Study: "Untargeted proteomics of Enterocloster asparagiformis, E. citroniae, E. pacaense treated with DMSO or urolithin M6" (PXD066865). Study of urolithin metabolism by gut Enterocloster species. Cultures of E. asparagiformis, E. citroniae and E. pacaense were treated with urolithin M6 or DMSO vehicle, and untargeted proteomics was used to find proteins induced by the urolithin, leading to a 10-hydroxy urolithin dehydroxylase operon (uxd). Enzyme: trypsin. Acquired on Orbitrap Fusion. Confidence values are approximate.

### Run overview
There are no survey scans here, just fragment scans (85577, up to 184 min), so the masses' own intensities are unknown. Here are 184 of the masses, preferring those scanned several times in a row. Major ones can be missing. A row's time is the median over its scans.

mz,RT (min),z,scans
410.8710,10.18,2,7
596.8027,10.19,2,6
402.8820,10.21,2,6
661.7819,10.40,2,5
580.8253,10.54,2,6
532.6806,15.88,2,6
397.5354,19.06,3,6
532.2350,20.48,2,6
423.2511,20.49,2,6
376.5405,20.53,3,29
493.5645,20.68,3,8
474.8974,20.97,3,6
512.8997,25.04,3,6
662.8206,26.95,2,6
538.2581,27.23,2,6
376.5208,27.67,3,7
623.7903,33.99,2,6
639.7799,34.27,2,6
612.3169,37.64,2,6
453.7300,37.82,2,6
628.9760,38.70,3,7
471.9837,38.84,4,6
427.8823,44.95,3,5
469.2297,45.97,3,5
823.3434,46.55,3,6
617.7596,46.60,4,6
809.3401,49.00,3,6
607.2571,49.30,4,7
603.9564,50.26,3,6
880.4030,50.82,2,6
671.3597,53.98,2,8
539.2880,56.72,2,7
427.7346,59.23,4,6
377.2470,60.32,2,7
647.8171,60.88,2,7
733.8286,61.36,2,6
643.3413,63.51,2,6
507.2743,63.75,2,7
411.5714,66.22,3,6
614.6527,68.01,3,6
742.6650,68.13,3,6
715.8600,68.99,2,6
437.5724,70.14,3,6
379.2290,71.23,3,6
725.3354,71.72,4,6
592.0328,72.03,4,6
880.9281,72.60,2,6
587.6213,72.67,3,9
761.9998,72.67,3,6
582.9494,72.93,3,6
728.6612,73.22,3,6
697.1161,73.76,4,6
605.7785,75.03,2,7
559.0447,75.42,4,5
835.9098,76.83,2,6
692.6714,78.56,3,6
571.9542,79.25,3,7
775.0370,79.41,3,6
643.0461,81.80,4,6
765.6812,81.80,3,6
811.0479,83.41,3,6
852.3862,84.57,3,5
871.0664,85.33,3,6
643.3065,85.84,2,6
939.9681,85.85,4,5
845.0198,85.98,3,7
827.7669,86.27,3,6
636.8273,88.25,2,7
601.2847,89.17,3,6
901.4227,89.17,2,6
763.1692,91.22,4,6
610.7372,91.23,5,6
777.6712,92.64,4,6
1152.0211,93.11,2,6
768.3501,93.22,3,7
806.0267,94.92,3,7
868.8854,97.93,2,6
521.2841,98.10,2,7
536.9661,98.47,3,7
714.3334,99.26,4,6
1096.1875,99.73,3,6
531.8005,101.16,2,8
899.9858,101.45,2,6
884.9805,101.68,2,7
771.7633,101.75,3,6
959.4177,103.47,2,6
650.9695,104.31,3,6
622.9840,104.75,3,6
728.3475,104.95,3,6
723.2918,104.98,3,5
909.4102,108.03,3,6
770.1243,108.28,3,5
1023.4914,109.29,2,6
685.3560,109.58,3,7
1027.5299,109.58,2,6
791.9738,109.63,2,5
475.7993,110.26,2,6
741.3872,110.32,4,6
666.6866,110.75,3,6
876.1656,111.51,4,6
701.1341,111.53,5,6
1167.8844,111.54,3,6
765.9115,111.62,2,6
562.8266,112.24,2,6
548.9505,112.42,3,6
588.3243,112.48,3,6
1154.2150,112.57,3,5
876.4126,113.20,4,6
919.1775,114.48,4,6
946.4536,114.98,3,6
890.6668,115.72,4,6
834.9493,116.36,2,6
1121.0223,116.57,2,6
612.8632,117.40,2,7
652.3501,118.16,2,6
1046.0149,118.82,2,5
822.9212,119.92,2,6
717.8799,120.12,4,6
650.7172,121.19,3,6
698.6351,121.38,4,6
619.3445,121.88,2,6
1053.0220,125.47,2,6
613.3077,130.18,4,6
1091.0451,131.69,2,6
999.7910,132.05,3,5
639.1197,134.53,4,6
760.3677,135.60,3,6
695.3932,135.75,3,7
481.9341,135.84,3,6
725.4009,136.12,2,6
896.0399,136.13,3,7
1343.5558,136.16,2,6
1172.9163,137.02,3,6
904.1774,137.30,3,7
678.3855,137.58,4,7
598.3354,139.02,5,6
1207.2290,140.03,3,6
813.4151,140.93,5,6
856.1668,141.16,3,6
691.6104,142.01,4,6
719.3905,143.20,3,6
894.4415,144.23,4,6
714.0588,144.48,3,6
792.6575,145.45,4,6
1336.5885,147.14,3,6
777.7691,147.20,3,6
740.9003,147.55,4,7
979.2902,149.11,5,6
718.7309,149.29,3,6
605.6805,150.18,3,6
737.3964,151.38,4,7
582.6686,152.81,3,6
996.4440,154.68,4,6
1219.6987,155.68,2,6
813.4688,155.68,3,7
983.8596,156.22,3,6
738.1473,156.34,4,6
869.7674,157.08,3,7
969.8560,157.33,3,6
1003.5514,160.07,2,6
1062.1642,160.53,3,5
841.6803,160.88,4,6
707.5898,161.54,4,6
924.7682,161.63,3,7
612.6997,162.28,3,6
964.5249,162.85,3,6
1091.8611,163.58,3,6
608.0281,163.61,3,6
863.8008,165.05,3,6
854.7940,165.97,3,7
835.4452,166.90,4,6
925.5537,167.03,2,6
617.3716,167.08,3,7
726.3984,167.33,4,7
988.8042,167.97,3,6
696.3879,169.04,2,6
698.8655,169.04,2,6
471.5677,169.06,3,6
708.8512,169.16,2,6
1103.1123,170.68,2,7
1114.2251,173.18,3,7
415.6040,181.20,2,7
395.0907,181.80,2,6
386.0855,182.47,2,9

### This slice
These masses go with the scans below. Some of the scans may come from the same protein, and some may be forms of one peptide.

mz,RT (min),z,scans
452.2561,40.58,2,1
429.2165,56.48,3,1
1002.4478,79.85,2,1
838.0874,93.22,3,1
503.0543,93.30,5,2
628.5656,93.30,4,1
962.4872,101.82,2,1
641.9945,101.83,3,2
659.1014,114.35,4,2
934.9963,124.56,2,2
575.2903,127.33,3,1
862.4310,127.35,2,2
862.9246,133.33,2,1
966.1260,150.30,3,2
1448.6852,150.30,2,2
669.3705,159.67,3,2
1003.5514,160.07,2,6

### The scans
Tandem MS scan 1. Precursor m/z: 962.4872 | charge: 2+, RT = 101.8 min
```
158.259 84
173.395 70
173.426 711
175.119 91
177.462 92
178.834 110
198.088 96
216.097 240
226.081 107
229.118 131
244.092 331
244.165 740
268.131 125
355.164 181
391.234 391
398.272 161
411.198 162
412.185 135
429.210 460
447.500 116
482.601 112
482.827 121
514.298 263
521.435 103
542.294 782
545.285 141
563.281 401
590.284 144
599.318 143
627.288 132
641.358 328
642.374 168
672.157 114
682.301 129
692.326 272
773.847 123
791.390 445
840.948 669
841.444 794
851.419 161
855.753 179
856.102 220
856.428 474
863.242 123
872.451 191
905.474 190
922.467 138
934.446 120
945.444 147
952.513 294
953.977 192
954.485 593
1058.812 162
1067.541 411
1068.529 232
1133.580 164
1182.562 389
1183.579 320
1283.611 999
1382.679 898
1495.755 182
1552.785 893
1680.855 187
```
Matched peaks: 216.097 [a2]; 226.081 [b2-H2O]; 229.118 [int(VE)]; 244.092 [b2]; 244.165 [y2]; 355.164 [b3-NH3]; 391.234 [y3]; 398.272 [int(KGIV)]; 411.198 [b4-H2O]; 412.185 [b4-NH3]; 429.210 [b4]; 514.298 [a5]; 542.294 [b5]; 563.281 [y5]; 641.358 [b6]; 692.326 [y6]; 791.390 [y7]; 840.948 [y15++]; 841.444 [y15++ M+1]; 905.474 [y16++]; 953.977 [precursor-NH3++]; 1067.541 [y9]; 1133.580 [b10]; 1182.562 [y10]; 1283.611 [y11]; 1382.679 [y12]; 1495.755 [y13]; 1552.785 [y14]; 1680.855 [y15]
Sequence: NEKGIVTDYIVEGDFPK - 99%
From: Formate acetyltransferase (pflB, A0AA41K558, Enterocloster citroniae)

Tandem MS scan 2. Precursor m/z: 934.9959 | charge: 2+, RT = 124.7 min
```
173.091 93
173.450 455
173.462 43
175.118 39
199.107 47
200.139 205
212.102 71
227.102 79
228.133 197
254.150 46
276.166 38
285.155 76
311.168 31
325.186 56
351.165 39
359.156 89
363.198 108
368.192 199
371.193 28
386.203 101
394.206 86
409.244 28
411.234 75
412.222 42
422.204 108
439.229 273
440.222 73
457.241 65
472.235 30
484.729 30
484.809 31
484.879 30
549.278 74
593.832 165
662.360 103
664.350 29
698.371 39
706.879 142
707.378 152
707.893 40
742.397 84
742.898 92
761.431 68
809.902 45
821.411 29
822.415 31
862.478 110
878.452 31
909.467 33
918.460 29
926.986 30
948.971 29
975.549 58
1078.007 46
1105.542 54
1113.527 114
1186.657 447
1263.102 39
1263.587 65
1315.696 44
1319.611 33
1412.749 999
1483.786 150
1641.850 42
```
Matched peaks: 173.091 [int(TA)]; 175.118 [y1]; 199.107 [int(PE-CO)]; 200.139 [a2]; 212.102 [int(PN)]; 227.102 [int(PE)]; 228.133 [b2]; 276.166 [y2]; 285.155 [b3]; 325.186 [int(PNL)]; 363.198 [y3]; 368.192 [b4-H2O]; 386.203 [b4]; 439.229 [b5-H2O]; 457.241 [b5]; 549.278 [y4]; 593.832 [y10++]; 662.360 [y5]; 698.371 [y12-NH3++]; 706.879 [y12++]; 707.378 [y12++ M+1]; 742.397 [y13++]; 742.898 [y13++ M+1]; 761.431 [y6]; 862.478 [y7]; 1186.657 [y10]; 1315.696 [y11]; 1412.749 [y12]; 1483.786 [y13]; 1641.850 [y15]
Sequence: NLGTAPEPNLTVLWSTR - 99%
From: Formate acetyltransferase (pflB, A0AA41K558, Enterocloster citroniae)

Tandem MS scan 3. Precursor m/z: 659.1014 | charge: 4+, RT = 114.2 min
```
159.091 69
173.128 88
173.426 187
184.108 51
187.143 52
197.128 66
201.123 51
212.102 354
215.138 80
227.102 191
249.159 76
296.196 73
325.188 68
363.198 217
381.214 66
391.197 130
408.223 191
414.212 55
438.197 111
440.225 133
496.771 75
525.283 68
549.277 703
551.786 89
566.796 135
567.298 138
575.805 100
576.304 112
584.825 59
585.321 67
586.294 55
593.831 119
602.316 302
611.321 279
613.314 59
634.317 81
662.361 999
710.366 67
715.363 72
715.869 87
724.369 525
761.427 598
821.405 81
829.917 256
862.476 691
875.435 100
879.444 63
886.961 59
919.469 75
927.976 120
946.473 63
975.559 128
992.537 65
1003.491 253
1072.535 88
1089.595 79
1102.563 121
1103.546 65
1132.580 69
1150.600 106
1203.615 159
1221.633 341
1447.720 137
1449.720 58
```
Relative to scan 2, this peptide measures about 764.40 Da heavier. The peaks in common include that scan's y3, y4, y5, y6, y7 and y10++. Moved by the same mass: that scan's b2 to 992.537 (b8 here), b4 to 1150.600 (b10 here), b5 to 1221.633 (b11 here).
Matched peaks: 159.091 [W immonium]; 173.128 [int(TV-CO)]; 184.108 [int(PN-CO)]; 187.143 [int(TL-CO)]; 197.128 [int(TL-H2O)]; 201.123 [int(TV)]; 212.102 [int(PN)]; 215.138 [int(TL)]; 227.102 [int(PE)]; 249.159 [a2]; 325.188 [int(PNL)]; 363.198 [y3]; 381.214 [y6++]; 414.212 [b3]; 438.197 [int(PEPN)]; 440.225 [b7++]; 496.771 [b8++]; 525.283 [b9++]; 549.277 [y4]; 566.796 [b10-H2O++]; 567.298 [b10-H2O++ M+1]; 575.805 [b10++]; 576.304 [b10++ M+1]; 584.825 [y10-H2O++]; 585.321 [y10-NH3++]; 593.831 [y10++]; 602.316 [b11-H2O++]; 611.321 [b11++]; 662.361 [y5]; 715.363 [b13-H2O++]; 715.869 [b13-H2O++ M+1]; 724.369 [b13++]; 761.427 [y6]; 821.405 [b15-NH3++]; 829.917 [b15++]; 862.476 [y7]; 879.444 [b7]; 927.976 [b17-H2O++]; 975.559 [y8]; 992.537 [b8]; 1089.595 [y9]; 1132.580 [b10-H2O]; 1150.600 [b10]; 1203.615 [b11-H2O]; 1221.633 [b11]; 1447.720 [b13]
Sequence: YLHTLHNLGTAPEPNLTVLWSTR - 99%
From: Formate acetyltransferase (pflB, A0AA41K558, Enterocloster citroniae)

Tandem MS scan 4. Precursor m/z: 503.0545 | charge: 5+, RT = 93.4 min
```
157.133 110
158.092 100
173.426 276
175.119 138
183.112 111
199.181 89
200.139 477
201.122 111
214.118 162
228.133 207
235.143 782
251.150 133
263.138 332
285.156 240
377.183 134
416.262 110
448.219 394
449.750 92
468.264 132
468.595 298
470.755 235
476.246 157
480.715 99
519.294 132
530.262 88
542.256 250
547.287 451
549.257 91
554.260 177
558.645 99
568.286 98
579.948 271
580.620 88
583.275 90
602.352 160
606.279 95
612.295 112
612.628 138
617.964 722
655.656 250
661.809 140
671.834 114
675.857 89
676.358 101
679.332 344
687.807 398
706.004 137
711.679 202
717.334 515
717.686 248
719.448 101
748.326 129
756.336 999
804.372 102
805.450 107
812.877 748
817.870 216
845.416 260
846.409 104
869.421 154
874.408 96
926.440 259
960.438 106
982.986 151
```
Matched peaks: 158.092 [y1-NH3]; 175.119 [y1]; 200.139 [int(LN-CO)]; 214.118 [int(VN)]; 228.133 [int(LN)]; 235.143 [a2]; 251.150 [int(IH)]; 263.138 [b2]; 285.156 [int(VNA)]; 377.183 [int(YVN)]; 448.219 [int(YVNA)]; 476.246 [b4]; 519.294 [a5]; 530.262 [b5-NH3]; 542.256 [y12+++]; 547.287 [b5]; 549.257 [y8++]; 554.260 [y4]; 579.948 [y13+++]; 606.279 [y9++]; 617.964 [y14+++]; 655.656 [y15+++]; 679.332 [y16+++]; 687.807 [y10++]; 756.336 [y11++]; 804.372 [y12-NH3++]; 812.877 [y12++]; 845.416 [y6]; 869.421 [y13++]; 926.440 [y14++]; 960.438 [y7]; 982.986 [y15++]
Sequence: VYVNALNIIHYNHDKYSYER - 99%
From: Formate acetyltransferase (pflB, A0AA41K558, Enterocloster citroniae)

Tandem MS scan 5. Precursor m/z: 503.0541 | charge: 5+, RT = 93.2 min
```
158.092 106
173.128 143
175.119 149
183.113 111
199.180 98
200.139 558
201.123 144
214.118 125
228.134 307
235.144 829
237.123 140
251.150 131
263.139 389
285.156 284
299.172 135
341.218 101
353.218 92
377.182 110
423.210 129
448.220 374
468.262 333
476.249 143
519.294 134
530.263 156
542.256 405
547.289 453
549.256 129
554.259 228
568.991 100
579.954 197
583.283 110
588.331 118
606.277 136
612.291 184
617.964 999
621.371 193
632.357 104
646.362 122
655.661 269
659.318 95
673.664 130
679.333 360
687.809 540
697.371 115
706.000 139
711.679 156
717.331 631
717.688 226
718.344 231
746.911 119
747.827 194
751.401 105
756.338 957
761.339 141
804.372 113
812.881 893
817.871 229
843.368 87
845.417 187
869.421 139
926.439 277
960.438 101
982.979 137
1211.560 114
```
The same precursor as scan 4 and at about the same time. Shared peaks include that scan's y12+++, y13++, y13+++, y14++, y14+++, y15++, y15+++ and y16+++.
Matched peaks: 158.092 [y1-NH3]; 175.119 [y1]; 200.139 [int(LN-CO)]; 214.118 [int(VN)]; 228.134 [int(LN)]; 235.144 [a2]; 251.150 [int(IH)]; 263.139 [b2]; 285.156 [int(VNA)]; 299.172 [int(NAL)]; 341.218 [int(LNI)]; 377.182 [int(YVN)]; 423.210 [y6++]; 448.220 [int(YVNA)]; 476.249 [b4]; 519.294 [a5]; 530.263 [b5-NH3]; 542.256 [y12+++]; 547.289 [b5]; 549.256 [y8++]; 554.259 [y4]; 579.954 [y13+++]; 606.277 [y9++]; 617.964 [y14+++]; 655.661 [y15+++]; 679.333 [y16+++]; 687.809 [y10++]; 747.827 [y11-NH3++]; 756.338 [y11++]; 804.372 [y12-NH3++]; 812.881 [y12++]; 845.417 [y6]; 869.421 [y13++]; 926.439 [y14++]; 960.438 [y7]; 982.979 [y15++]; 1211.560 [y9]
Sequence: VYVNALNIIHYNHDKYSYER - 99%
From: Formate acetyltransferase (pflB, A0AA41K558, Enterocloster citroniae)

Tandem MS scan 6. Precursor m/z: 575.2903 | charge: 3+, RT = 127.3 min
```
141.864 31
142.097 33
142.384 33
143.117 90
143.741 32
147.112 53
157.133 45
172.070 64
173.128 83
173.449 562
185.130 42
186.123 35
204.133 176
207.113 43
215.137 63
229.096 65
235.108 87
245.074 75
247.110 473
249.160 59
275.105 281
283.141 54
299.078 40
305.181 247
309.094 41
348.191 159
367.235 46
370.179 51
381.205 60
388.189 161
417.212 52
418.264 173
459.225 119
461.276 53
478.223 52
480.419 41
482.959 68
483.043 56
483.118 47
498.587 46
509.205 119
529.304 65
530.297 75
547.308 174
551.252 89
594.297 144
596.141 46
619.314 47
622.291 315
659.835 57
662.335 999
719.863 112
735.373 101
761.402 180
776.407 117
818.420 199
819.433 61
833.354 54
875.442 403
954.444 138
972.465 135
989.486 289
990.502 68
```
Matched peaks: 147.112 [y1]; 157.133 [int(AI-CO)]; 172.070 [int(NG)]; 185.130 [int(AI)]; 186.123 [y2-H2O]; 204.133 [y2]; 207.113 [int(YA-CO)]; 215.137 [int(IT)]; 235.108 [int(YA)]; 245.074 [int(DE)]; 247.110 [a2]; 275.105 [b2]; 305.181 [y3]; 348.191 [int(LYA)]; 370.179 [b3-H2O]; 381.205 [y7++]; 388.189 [b3]; 418.264 [y4]; 461.276 [int(LLYA)]; 547.308 [y5]; 551.252 [b4]; 594.297 [a5]; 622.291 [b5]; 659.835 [y13-H2O++]; 662.335 [y6]; 735.373 [b6]; 761.402 [y7]; 818.420 [y8]; 875.442 [y9]; 972.465 [y10-NH3]; 989.486 [y10]
Sequence: C[+58.0055]LLYAINGGVDEITGK - 90%
From: Formate acetyltransferase (pflB, A0AA41K558, Enterocloster citroniae)

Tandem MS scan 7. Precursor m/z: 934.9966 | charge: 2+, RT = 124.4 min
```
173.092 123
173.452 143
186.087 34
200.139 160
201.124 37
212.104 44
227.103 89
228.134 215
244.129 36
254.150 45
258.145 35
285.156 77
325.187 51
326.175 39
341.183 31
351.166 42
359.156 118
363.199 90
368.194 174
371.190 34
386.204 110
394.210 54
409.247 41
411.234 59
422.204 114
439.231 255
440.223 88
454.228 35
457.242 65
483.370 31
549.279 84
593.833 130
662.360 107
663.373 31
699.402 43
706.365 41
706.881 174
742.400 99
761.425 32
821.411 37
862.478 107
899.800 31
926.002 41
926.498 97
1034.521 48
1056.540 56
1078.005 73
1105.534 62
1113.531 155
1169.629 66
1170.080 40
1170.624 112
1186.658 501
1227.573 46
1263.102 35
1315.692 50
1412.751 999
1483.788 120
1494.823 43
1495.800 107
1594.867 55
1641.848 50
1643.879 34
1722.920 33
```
Same precursor as scan 2 and at about the same time. The peaks in common include scan 2's y10, y10++, y11, y12, y12++, y13, y13++ and y15.
Matched peaks: 173.092 [int(TA)]; 200.139 [a2]; 201.124 [int(TV)]; 212.104 [int(PN)]; 227.103 [int(PE)]; 228.134 [b2]; 285.156 [b3]; 325.187 [int(PNL)]; 363.199 [y3]; 368.194 [b4-H2O]; 386.204 [b4]; 439.231 [b5-H2O]; 454.228 [int(EPNL)]; 457.242 [b5]; 549.279 [y4]; 593.833 [y10++]; 662.360 [y5]; 706.881 [y12++]; 742.400 [y13++]; 761.425 [y6]; 862.478 [y7]; 1169.629 [y10-NH3]; 1186.658 [y10]; 1315.692 [y11]; 1412.751 [y12]; 1483.788 [y13]; 1641.848 [y15]
Sequence: NLGTAPEPNLTVLWSTR - 99%
From: Formate acetyltransferase (pflB, A0AA41K558, Enterocloster citroniae)

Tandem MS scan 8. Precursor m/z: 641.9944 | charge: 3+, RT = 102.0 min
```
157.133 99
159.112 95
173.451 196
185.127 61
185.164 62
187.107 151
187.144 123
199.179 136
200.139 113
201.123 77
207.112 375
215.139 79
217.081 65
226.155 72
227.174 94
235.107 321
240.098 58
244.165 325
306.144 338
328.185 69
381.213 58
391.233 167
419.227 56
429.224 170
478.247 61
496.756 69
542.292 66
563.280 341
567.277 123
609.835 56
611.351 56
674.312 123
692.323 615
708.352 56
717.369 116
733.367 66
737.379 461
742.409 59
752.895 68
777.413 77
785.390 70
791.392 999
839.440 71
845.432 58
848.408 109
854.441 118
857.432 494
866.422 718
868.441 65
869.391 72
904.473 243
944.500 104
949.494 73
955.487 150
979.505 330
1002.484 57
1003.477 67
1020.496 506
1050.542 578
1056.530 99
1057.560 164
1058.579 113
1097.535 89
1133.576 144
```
Same neutral mass as scan 1, in a different charge state and at about the same time. Recurring here: scan 1's b5, b10, y2, y3, y5, y6 and y7.
Matched peaks: 226.155 [y2-H2O]; 244.165 [y2]; 391.233 [y3]; 429.224 [b8++]; 542.292 [b5]; 563.280 [y5]; 674.312 [y6-H2O]; 692.323 [y6]; 742.409 [b7]; 791.392 [y7]; 857.432 [b8]; 904.473 [y8]; 1002.484 [b9-H2O]; 1003.477 [b9-NH3]; 1020.496 [b9]; 1133.576 [b10]
Sequence: NEKGIVTDYIVEGDFPK - 99%
From: Formate acetyltransferase (pflB, A0AA41K558, Enterocloster citroniae)

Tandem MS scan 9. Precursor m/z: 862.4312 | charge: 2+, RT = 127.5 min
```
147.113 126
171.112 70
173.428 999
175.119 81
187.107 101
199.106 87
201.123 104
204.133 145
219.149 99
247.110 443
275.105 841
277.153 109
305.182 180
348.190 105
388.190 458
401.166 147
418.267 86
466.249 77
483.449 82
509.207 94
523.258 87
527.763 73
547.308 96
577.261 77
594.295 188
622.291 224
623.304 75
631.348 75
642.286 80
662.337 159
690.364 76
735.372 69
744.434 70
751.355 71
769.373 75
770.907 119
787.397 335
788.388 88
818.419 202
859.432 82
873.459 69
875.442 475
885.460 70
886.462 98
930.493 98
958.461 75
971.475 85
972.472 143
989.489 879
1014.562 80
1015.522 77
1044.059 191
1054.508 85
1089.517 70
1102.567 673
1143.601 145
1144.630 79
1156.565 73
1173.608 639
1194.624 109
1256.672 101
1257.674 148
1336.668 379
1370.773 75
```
Same neutral mass as scan 6, in a different charge state and at about the same time. The peaks in common include that scan's y2, y3, y4, y5, y6, y8, y9 and y10.
Matched peaks: 147.113 [y1]; 187.107 [y2-NH3]; 204.133 [y2]; 247.110 [a2]; 275.105 [b2]; 277.153 [int(LY)]; 305.182 [y3]; 348.190 [int(LYA)]; 388.190 [b3]; 401.166 [int(GVDE)]; 418.267 [y4]; 547.308 [y5]; 594.295 [a5]; 622.291 [b5]; 662.337 [y6]; 735.372 [b6]; 818.419 [y8]; 875.442 [y9]; 971.475 [y10-H2O]; 972.472 [y10-NH3]; 989.489 [y10]; 1102.567 [y11]; 1173.608 [y12]; 1336.668 [y13]
Sequence: C[+58.0055]LLYAINGGVDEITGK - 90%
From: Formate acetyltransferase (pflB, A0AA41K558, Enterocloster citroniae)

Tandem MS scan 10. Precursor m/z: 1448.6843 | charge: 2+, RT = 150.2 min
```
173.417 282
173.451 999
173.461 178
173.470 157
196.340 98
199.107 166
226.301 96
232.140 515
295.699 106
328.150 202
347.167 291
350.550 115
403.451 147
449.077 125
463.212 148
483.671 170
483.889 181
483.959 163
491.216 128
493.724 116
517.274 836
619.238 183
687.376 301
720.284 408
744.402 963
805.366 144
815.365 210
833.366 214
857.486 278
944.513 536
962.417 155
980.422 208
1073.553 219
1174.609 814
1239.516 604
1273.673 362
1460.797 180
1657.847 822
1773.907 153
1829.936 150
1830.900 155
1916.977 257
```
Matched peaks: 199.107 [b2]; 232.140 [y2]; 328.150 [b3]; 347.167 [y3]; 491.216 [b4]; 517.274 [y5]; 619.238 [int(PEYND)]; 687.376 [y7]; 720.284 [b6]; 744.402 [y8]; 815.365 [b7-H2O]; 833.366 [b7]; 857.486 [y9]; 944.513 [y10]; 962.417 [b8-H2O]; 980.422 [b8]; 1073.553 [y11]; 1174.609 [y12]; 1239.516 [b11]; 1273.673 [y13]; 1657.847 [y16]
Sequence: TPEYNDLFSGDPTWVTESIGGIGIDGR - 99%
From: Formate acetyltransferase (pflB, A0AA41K558, Enterocloster citroniae)

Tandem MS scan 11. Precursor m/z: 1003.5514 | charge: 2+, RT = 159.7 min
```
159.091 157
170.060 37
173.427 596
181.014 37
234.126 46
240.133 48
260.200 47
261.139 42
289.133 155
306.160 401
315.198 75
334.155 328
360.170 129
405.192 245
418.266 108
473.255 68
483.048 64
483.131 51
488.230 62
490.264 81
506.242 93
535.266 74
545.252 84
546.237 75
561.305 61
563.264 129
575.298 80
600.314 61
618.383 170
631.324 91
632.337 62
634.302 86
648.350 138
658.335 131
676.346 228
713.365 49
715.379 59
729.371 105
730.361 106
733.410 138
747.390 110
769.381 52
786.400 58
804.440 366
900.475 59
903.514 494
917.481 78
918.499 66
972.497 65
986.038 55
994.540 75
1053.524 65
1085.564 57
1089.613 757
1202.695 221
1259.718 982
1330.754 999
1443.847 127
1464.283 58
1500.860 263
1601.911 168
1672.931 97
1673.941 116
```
Matched peaks: 159.091 [W immonium]; 260.200 [y2]; 306.160 [a2]; 334.155 [b2]; 405.192 [b3]; 418.266 [y4]; 488.230 [b4-H2O]; 506.242 [b4]; 535.266 [a5]; 545.252 [b5-H2O]; 563.264 [b5]; 618.383 [y6]; 648.350 [a6]; 658.335 [b6-H2O]; 676.346 [b6]; 729.371 [b7-H2O]; 733.410 [y7]; 747.390 [b7]; 786.400 [b8-H2O]; 804.440 [y8]; 903.514 [y9]; 917.481 [b9]; 994.540 [precursor-H2O++]; 1085.564 [b11-H2O]; 1089.613 [y11]; 1202.695 [y12]; 1259.718 [y13]; 1330.754 [y14]; 1443.847 [y15]; 1500.860 [y16]; 1601.911 [y17]; 1672.931 [y18]; 1673.941 [y18 M+1]
Sequence: WFATGIAGLSVVADSLSAIK - 99%
From: Formate acetyltransferase (pflB, A0AA41K558, Enterocloster citroniae)

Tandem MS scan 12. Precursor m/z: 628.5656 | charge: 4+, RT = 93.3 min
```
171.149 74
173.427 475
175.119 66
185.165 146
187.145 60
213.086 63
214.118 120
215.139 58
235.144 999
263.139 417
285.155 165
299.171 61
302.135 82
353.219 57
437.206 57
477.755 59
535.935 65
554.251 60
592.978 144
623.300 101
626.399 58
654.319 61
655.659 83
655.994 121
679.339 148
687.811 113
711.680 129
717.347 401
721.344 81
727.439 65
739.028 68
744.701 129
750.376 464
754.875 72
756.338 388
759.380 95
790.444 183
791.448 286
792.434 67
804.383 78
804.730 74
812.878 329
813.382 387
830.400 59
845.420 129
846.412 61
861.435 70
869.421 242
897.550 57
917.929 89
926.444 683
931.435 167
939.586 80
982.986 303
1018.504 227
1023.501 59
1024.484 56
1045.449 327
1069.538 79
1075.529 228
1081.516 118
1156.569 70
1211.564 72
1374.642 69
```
The same neutral mass as scan 5, in a different charge state and at about the same time. Shared peaks include that scan's y10++, y11++, y12++, y13++, y14++, y15++, y15+++ and y16+++.
Matched peaks: 175.119 [y1]; 214.118 [int(VN)]; 235.144 [a2]; 263.139 [b2]; 285.155 [int(VNA)]; 299.171 [int(NAL)]; 655.659 [y15+++]; 655.994 [y15+++ M+1]; 679.339 [y16+++]; 687.811 [y10++]; 717.347 [y17+++]; 750.376 [y18+++]; 756.338 [y11++]; 804.730 [y19+++]; 812.878 [y12++]; 813.382 [y12++ M+1]; 845.420 [y6]; 869.421 [y13++]; 917.929 [y14-NH3++]; 926.444 [y14++]; 982.986 [y15++]; 1018.504 [y16++]; 1075.529 [y17++]
Sequence: VYVNALNIIHYNHDKYSYER - 99%
From: Formate acetyltransferase (pflB, A0AA41K558, Enterocloster citroniae)

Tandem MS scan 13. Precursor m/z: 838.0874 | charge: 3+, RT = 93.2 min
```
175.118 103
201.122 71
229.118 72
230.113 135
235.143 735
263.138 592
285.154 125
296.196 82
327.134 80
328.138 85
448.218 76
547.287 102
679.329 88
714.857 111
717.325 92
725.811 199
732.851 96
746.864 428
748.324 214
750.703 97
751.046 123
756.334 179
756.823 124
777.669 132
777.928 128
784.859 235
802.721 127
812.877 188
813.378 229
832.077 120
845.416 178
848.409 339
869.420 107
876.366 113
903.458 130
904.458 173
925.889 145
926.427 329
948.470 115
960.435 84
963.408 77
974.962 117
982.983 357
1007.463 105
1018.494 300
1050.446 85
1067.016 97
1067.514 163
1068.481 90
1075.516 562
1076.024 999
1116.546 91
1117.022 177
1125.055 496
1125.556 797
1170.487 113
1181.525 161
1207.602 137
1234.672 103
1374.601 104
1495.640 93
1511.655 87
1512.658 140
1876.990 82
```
Matched peaks: 175.118 [y1]; 235.143 [a2]; 263.138 [b2]; 285.154 [int(VNA)]; 448.218 [int(YVNA)]; 547.287 [b5]; 717.325 [y5]; 756.334 [y11++]; 812.877 [y12++]; 813.378 [y12++ M+1]; 832.077 [precursor-NH3+++]; 845.416 [y6]; 869.420 [y13++]; 926.427 [y14++]; 960.435 [y7]; 982.983 [y15++]; 1018.494 [y16++]; 1067.016 [y17-NH3++]; 1067.514 [y17-NH3++ M+1]; 1075.516 [y17++]; 1076.024 [y17++ M+1]; 1116.546 [y18-NH3++]; 1125.055 [y18++]; 1125.556 [y18++ M+1]; 1374.601 [y10]; 1511.655 [y11]; 1512.658 [y11 M+1]
Sequence: VYVNALNIIHYNHDKYSYER isolated at M+1 - 99%
From: Formate acetyltransferase (pflB, A0AA41K558, Enterocloster citroniae)

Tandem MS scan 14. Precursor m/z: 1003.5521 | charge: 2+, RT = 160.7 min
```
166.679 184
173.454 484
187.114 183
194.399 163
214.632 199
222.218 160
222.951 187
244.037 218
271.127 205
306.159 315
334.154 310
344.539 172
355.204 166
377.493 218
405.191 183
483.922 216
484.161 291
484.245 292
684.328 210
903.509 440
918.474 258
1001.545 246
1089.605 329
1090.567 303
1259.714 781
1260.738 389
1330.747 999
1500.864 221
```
The same precursor as scan 11. Recurring here: that scan's b2, b3, y9, y11, y13, y14 and y16.
Matched peaks: 306.159 [a2]; 334.154 [b2]; 405.191 [b3]; 903.509 [y9]; 1089.605 [y11]; 1259.714 [y13]; 1330.747 [y14]; 1500.864 [y16]
Sequence: WFATGIAGLSVVADSLSAIK - 90%
From: Formate acetyltransferase (pflB, A0AA41K558, Enterocloster citroniae)

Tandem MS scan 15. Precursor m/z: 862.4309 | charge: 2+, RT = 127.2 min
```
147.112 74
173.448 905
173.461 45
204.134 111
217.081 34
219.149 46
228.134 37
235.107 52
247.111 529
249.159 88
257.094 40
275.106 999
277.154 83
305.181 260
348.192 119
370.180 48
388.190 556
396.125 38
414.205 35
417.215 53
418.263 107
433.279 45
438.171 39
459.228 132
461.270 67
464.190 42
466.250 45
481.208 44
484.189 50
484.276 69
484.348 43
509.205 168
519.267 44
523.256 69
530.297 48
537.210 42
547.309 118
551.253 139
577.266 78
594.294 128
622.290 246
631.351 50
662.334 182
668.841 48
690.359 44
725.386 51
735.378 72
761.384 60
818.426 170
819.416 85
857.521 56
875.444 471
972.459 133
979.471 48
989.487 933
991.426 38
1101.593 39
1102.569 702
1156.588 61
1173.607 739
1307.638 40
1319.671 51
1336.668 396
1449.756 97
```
The same precursor as scan 9 and at about the same time. Shared peaks include scan 9's y5, y6, y8, y9, y10, y11, y12 and y13.
Matched peaks: 147.112 [y1]; 204.134 [y2]; 228.134 [int(IN)]; 235.107 [int(YA)]; 247.111 [a2]; 249.159 [int(LY-CO)]; 257.094 [b2-H2O]; 275.106 [b2]; 277.154 [int(LY)]; 305.181 [y3]; 348.192 [int(LYA)]; 370.180 [b3-H2O]; 388.190 [b3]; 418.263 [y4]; 523.256 [a4]; 547.309 [y5]; 551.253 [b4]; 594.294 [a5]; 622.290 [b5]; 662.334 [y6]; 668.841 [y13++]; 725.386 [y14++]; 735.378 [b6]; 818.426 [y8]; 875.444 [y9]; 972.459 [y10-NH3]; 989.487 [y10]; 1102.569 [y11]; 1156.588 [y12-NH3]; 1173.607 [y12]; 1336.668 [y13]; 1449.756 [y14]
Sequence: C[+58.0055]LLYAINGGVDEITGK - 90%
From: Formate acetyltransferase (pflB, A0AA41K558, Enterocloster citroniae)

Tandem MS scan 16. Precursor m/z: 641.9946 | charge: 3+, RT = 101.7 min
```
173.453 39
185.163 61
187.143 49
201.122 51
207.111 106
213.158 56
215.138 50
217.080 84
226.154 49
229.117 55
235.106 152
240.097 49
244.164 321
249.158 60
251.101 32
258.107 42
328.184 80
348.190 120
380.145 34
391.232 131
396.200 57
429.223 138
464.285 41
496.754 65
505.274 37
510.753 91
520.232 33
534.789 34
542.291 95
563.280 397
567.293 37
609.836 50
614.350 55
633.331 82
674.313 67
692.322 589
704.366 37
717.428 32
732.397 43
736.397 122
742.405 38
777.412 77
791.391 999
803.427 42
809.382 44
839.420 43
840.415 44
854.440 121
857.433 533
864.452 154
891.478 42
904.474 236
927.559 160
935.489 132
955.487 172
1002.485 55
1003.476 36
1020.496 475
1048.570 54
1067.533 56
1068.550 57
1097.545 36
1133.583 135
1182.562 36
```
The same precursor as scan 8 and at about the same time. The peaks in common include scan 8's b9, b10, y2, y3, y5, y6, y7 and y8.
Matched peaks: 185.163 [int(IV-CO)]; 201.122 [int(VT)]; 213.158 [int(IV)]; 217.080 [int(TD)]; 226.154 [y2-H2O]; 229.117 [int(VE)]; 244.164 [y2]; 380.145 [int(TDY)]; 391.232 [y3]; 396.200 [y7++]; 429.223 [b8++]; 510.753 [b9++]; 542.291 [b5]; 563.280 [y5]; 567.293 [b10++]; 674.313 [y6-H2O]; 692.322 [y6]; 742.405 [b7]; 791.391 [y7]; 839.420 [b8-H2O]; 840.415 [b8-NH3]; 857.433 [b8]; 904.474 [y8]; 1002.485 [b9-H2O]; 1003.476 [b9-NH3]; 1020.496 [b9]; 1067.533 [y9]; 1133.583 [b10]; 1182.562 [y10]
Sequence: NEKGIVTDYIVEGDFPK - 99%
From: Formate acetyltransferase (pflB, A0AA41K558, Enterocloster citroniae)

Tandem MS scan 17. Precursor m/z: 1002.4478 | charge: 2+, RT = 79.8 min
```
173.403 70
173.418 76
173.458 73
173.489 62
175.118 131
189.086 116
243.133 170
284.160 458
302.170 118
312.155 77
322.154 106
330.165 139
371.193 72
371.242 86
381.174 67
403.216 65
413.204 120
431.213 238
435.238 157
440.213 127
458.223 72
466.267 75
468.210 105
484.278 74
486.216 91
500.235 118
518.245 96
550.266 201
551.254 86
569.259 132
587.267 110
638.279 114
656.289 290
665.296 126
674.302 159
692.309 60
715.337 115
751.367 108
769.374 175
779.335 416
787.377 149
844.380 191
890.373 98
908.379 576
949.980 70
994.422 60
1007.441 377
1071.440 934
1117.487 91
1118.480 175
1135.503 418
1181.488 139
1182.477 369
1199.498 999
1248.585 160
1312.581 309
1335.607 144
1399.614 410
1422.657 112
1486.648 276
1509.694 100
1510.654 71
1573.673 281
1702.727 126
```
Matched peaks: 175.118 [y1]; 189.086 [b2]; 243.133 [int(IE)]; 284.160 [b3-H2O]; 302.170 [b3]; 312.155 [int(SIE-H2O)]; 322.154 [y2]; 330.165 [int(SIE)]; 371.242 [y3-CH4SO]; 403.216 [a4]; 413.204 [b4-H2O]; 431.213 [b4]; 435.238 [y3]; 500.235 [b5-H2O]; 518.245 [b5]; 550.266 [y4]; 587.267 [b6-H2O]; 665.296 [y5]; 674.302 [b7-H2O]; 692.309 [b7]; 715.337 [y6-CH4SO]; 779.335 [y6]; 787.377 [b8-H2O]; 844.380 [y7-CH4SO]; 890.373 [y7-H2O]; 908.379 [y7]; 1007.441 [y8-CH4SO]; 1071.440 [y8]; 1135.503 [y9-CH4SO]; 1181.488 [y9-H2O]; 1182.477 [y9-NH3]; 1199.498 [y9]; 1248.585 [y10-CH4SO]; 1312.581 [y10]; 1399.614 [y11]; 1422.657 [y12-CH4SO]; 1486.648 [y12]; 1573.673 [y13]; 1702.727 [y14]
Sequence: TSIESSSIQYENDDLM[Oxidation]R - 99%
From: Formate acetyltransferase (pflB, A0AA41K558, Enterocloster citroniae)

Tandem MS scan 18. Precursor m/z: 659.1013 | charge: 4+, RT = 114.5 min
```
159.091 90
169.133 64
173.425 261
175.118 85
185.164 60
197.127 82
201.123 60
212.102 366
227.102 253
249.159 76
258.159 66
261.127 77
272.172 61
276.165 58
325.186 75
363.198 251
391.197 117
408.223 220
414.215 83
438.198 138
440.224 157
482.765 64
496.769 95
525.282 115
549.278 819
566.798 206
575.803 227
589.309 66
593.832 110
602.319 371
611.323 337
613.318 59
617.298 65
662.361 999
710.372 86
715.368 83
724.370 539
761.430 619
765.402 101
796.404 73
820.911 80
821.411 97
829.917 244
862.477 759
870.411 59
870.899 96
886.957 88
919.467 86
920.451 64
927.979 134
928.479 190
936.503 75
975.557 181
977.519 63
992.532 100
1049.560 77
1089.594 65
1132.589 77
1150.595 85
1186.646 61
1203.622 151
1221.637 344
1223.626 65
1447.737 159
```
Same precursor as scan 3 and at about the same time. Recurring here: that scan's y3, y4, y5, y6, y7, y8, y9 and y10++.
Matched peaks: 159.091 [W immonium]; 175.118 [y1]; 201.123 [int(TV)]; 212.102 [int(PN)]; 227.102 [int(PE)]; 249.159 [a2]; 258.159 [y2-H2O]; 276.165 [y2]; 325.186 [int(PNL)]; 363.198 [y3]; 414.215 [b3]; 438.198 [int(PEPN)]; 440.224 [b7++]; 496.769 [b8++]; 525.282 [b9++]; 549.278 [y4]; 566.798 [b10-H2O++]; 575.803 [b10++]; 593.832 [y10++]; 602.319 [b11-H2O++]; 611.323 [b11++]; 662.361 [y5]; 715.368 [b13-H2O++]; 724.370 [b13++]; 761.430 [y6]; 765.402 [b6]; 820.911 [b15-H2O++]; 821.411 [b15-NH3++]; 829.917 [b15++]; 862.477 [y7]; 927.979 [b17-H2O++]; 928.479 [b17-NH3++]; 975.557 [y8]; 977.519 [b18-H2O++]; 992.532 [b8]; 1049.560 [b9]; 1089.594 [y9]; 1132.589 [b10-H2O]; 1150.595 [b10]; 1186.646 [y10]; 1203.622 [b11-H2O]; 1221.637 [b11]; 1447.737 [b13]
Sequence: YLHTLHNLGTAPEPNLTVLWSTR - 99%
From: Formate acetyltransferase (pflB, A0AA41K558, Enterocloster citroniae)

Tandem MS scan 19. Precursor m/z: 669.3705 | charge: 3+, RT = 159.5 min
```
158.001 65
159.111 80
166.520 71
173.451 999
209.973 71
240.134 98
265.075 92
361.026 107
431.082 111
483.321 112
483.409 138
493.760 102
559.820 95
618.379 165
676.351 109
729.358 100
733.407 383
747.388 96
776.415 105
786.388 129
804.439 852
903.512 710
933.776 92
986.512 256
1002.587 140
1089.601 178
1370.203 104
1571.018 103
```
Same neutral mass as scan 11, at another charge and at about the same time. Recurring here: that scan's b6, b7, y6, y7, y8, y9 and y11.
Matched peaks: 618.379 [y6]; 676.351 [b6]; 729.358 [b7-H2O]; 733.407 [y7]; 747.388 [b7]; 786.388 [b8-H2O]; 804.439 [y8]; 903.512 [y9]; 986.512 [b10-H2O]; 1002.587 [y10]; 1089.601 [y11]
Sequence: WFATGIAGLSVVADSLSAIK - 90%
From: Formate acetyltransferase (pflB, A0AA41K558, Enterocloster citroniae)

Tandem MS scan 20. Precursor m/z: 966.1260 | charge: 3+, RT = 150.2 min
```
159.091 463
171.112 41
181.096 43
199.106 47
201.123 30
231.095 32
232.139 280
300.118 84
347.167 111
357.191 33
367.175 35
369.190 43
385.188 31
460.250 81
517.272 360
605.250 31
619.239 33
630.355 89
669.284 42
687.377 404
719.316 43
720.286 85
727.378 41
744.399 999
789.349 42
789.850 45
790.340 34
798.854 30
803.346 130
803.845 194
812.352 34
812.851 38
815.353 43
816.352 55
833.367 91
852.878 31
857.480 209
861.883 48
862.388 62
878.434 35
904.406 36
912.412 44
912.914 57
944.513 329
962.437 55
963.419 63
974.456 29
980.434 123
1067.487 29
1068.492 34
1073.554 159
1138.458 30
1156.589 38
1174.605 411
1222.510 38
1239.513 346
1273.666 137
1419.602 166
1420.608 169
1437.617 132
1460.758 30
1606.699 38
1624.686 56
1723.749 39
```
The same neutral mass as scan 10, in a different charge state and at about the same time. The peaks in common include scan 10's y5, y7, y8, y9, y10, y11, y12 and y13.
Matched peaks: 159.091 [W immonium]; 171.112 [a2]; 181.096 [b2-H2O]; 199.106 [b2]; 201.123 [int(VT)]; 231.095 [int(TE)]; 232.139 [y2]; 347.167 [y3]; 367.175 [int(PTW-H2O)]; 385.188 [int(PTW)]; 460.250 [y4]; 517.272 [y5]; 605.250 [b5]; 619.239 [int(PEYND)]; 630.355 [y6]; 687.377 [y7]; 720.286 [b6]; 727.378 [y8-NH3]; 744.399 [y8]; 815.353 [b7-H2O]; 833.367 [b7]; 857.480 [y9]; 878.434 [y17-NH3++]; 944.513 [y10]; 980.434 [b8]; 1073.554 [y11]; 1156.589 [y12-H2O]; 1174.605 [y12]; 1239.513 [b11]; 1273.666 [y13]; 1419.602 [b13-H2O]; 1420.608 [b13-H2O M+1]; 1437.617 [b13]
Sequence: TPEYNDLFSGDPTWVTESIGGIGIDGR - 99%
From: Formate acetyltransferase (pflB, A0AA41K558, Enterocloster citroniae)

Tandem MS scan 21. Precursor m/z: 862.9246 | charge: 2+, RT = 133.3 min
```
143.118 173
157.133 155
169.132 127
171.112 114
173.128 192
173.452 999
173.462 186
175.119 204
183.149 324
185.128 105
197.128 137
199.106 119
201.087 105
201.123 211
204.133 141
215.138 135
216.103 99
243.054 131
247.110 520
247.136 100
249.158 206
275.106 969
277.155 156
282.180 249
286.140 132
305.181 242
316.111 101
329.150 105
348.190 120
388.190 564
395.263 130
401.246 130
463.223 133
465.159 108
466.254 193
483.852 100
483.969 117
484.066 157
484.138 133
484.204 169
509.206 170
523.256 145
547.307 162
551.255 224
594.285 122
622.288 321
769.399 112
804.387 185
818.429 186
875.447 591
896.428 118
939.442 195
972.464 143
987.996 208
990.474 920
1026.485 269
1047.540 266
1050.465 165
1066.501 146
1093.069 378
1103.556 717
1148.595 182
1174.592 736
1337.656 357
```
Relative to scan 6, the neutral mass is about 0.99 Da heavier. The peaks in common include scan 6's b3, b4, b5, y2, y3, y5, y8 and y9. Moved by the same mass: that scan's y10 to 990.474.
Matched peaks: 157.133 [int(AI-CO)]; 185.128 [int(AI)]; 197.128 [int(IT-H2O)]; 204.133 [y2]; 215.138 [int(IT)]; 247.110 [a2]; 249.158 [int(LY-CO)]; 275.106 [b2]; 277.155 [int(LY)]; 286.140 [int(IN[+0.9840]G)]; 305.181 [y3]; 348.190 [int(LYA)]; 388.190 [b3]; 523.256 [a4]; 547.307 [y5]; 551.255 [b4]; 622.288 [b5]; 818.429 [y8]; 875.447 [y9]; 972.464 [y10-H2O]; 990.474 [y10]; 1103.556 [y11]; 1174.592 [y12]; 1337.656 [y13]
Sequence: C[+58.0055]LLYAIN[+0.9840]GGVDEITGK - 90%
From: Formate acetyltransferase (pflB, A0AA41K558, Enterocloster citroniae)

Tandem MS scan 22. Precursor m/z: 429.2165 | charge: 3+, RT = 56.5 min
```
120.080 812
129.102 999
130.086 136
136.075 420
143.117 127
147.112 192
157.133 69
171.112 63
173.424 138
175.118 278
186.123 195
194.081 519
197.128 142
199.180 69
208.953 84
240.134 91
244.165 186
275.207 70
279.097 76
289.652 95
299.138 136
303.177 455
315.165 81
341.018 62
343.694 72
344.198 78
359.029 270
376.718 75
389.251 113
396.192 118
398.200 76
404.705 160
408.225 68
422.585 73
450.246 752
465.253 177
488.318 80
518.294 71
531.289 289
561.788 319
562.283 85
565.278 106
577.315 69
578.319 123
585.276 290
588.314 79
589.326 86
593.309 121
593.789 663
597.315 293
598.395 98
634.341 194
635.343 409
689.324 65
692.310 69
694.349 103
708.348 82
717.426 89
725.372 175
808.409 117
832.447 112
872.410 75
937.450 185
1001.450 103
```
Matched peaks: 120.080 [F immonium]; 129.102 [a2]; 175.118 [y1]; 186.123 [int(GK)]; 303.177 [y3]; 315.165 [int(GKE)]; 396.192 [y10+++]; 450.246 [y4]; 561.788 [y10-CH4SO++]; 565.278 [y9++]; 585.276 [y10-NH3++]; 593.789 [y10++]; 597.315 [y5]; 689.324 [b6]; 708.348 [y6-NH3]; 725.372 [y6]; 808.409 [y7-CH4SO]; 872.410 [y7]; 937.450 [y8-CH4SO]; 1001.450 [y8]
Sequence: VGKEM[Oxidation]QFFGAR - 99%
From: Formate acetyltransferase (pflB, A0AA41K558, Enterocloster citroniae)

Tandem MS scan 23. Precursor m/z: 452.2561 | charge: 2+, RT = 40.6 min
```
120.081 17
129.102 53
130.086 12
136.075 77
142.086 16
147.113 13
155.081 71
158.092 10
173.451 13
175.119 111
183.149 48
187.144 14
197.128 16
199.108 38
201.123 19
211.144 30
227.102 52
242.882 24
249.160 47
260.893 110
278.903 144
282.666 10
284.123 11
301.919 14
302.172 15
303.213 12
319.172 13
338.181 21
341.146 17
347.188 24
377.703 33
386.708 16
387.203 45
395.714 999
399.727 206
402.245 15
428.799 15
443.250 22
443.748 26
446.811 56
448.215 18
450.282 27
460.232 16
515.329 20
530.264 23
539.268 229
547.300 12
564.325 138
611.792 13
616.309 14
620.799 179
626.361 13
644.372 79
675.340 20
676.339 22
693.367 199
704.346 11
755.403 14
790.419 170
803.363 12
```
Matched peaks: 120.081 [F immonium]; 158.092 [y1-NH3]; 175.119 [y1]; 183.149 [a2]; 199.108 [int(PE-CO)]; 211.144 [b2]; 227.102 [int(PE)]; 282.666 [y4++]; 303.213 [y2]; 338.181 [y5-H2O++]; 341.146 [int(PEN)]; 347.188 [y5++]; 386.708 [y6-H2O++]; 387.203 [y6-NH3++]; 395.714 [y6++]; 443.250 [precursor-H2O++]; 450.282 [y3]; 547.300 [y4-NH3]; 564.325 [y4]; 616.309 [int(PENFK)]; 676.339 [y5-NH3]; 693.367 [y5]; 790.419 [y6]
Sequence: LPENFKR - 99%
From: Formate acetyltransferase (pflB, A0AA41K558, Enterocloster citroniae)

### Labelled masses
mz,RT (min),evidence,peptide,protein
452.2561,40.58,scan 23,LPENFKR,pflB
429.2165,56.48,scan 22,VGKEM[Oxidation]QFFGAR,pflB
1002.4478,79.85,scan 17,TSIESSSIQYENDDLM[Oxidation]R,pflB
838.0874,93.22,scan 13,VYVNALNIIHYNHDKYSYER isolated at M+1,pflB
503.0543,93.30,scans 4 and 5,VYVNALNIIHYNHDKYSYER,pflB
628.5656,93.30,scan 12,VYVNALNIIHYNHDKYSYER,pflB
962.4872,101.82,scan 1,NEKGIVTDYIVEGDFPK,pflB
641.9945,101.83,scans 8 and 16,NEKGIVTDYIVEGDFPK,pflB
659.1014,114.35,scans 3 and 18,YLHTLHNLGTAPEPNLTVLWSTR,pflB
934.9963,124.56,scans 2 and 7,NLGTAPEPNLTVLWSTR,pflB
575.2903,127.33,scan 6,C[+58.0055]LLYAINGGVDEITGK,pflB
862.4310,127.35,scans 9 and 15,C[+58.0055]LLYAINGGVDEITGK,pflB
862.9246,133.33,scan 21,C[+58.0055]LLYAIN[+0.9840]GGVDEITGK,pflB
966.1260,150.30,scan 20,TPEYNDLFSGDPTWVTESIGGIGIDGR,pflB
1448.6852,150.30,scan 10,TPEYNDLFSGDPTWVTESIGGIGIDGR,pflB
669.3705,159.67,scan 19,WFATGIAGLSVVADSLSAIK,pflB
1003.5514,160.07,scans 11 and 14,WFATGIAGLSVVADSLSAIK,pflB

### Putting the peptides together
- Scans 1, 2, 3, 4, 5, 6, 7, 8, 9, 10, 11, 12, 13, 14, 15, 16, 17, 18, 19, 20, 21, 22 and 23: 10 peptides of Formate acetyltransferase (pflB, A0AA41K558, Enterocloster citroniae). These scans cover residues 309-335, 345-374, 379-395, 413-423, 429-444, 477-496, 509-528 and 537-553 of its 702 residues.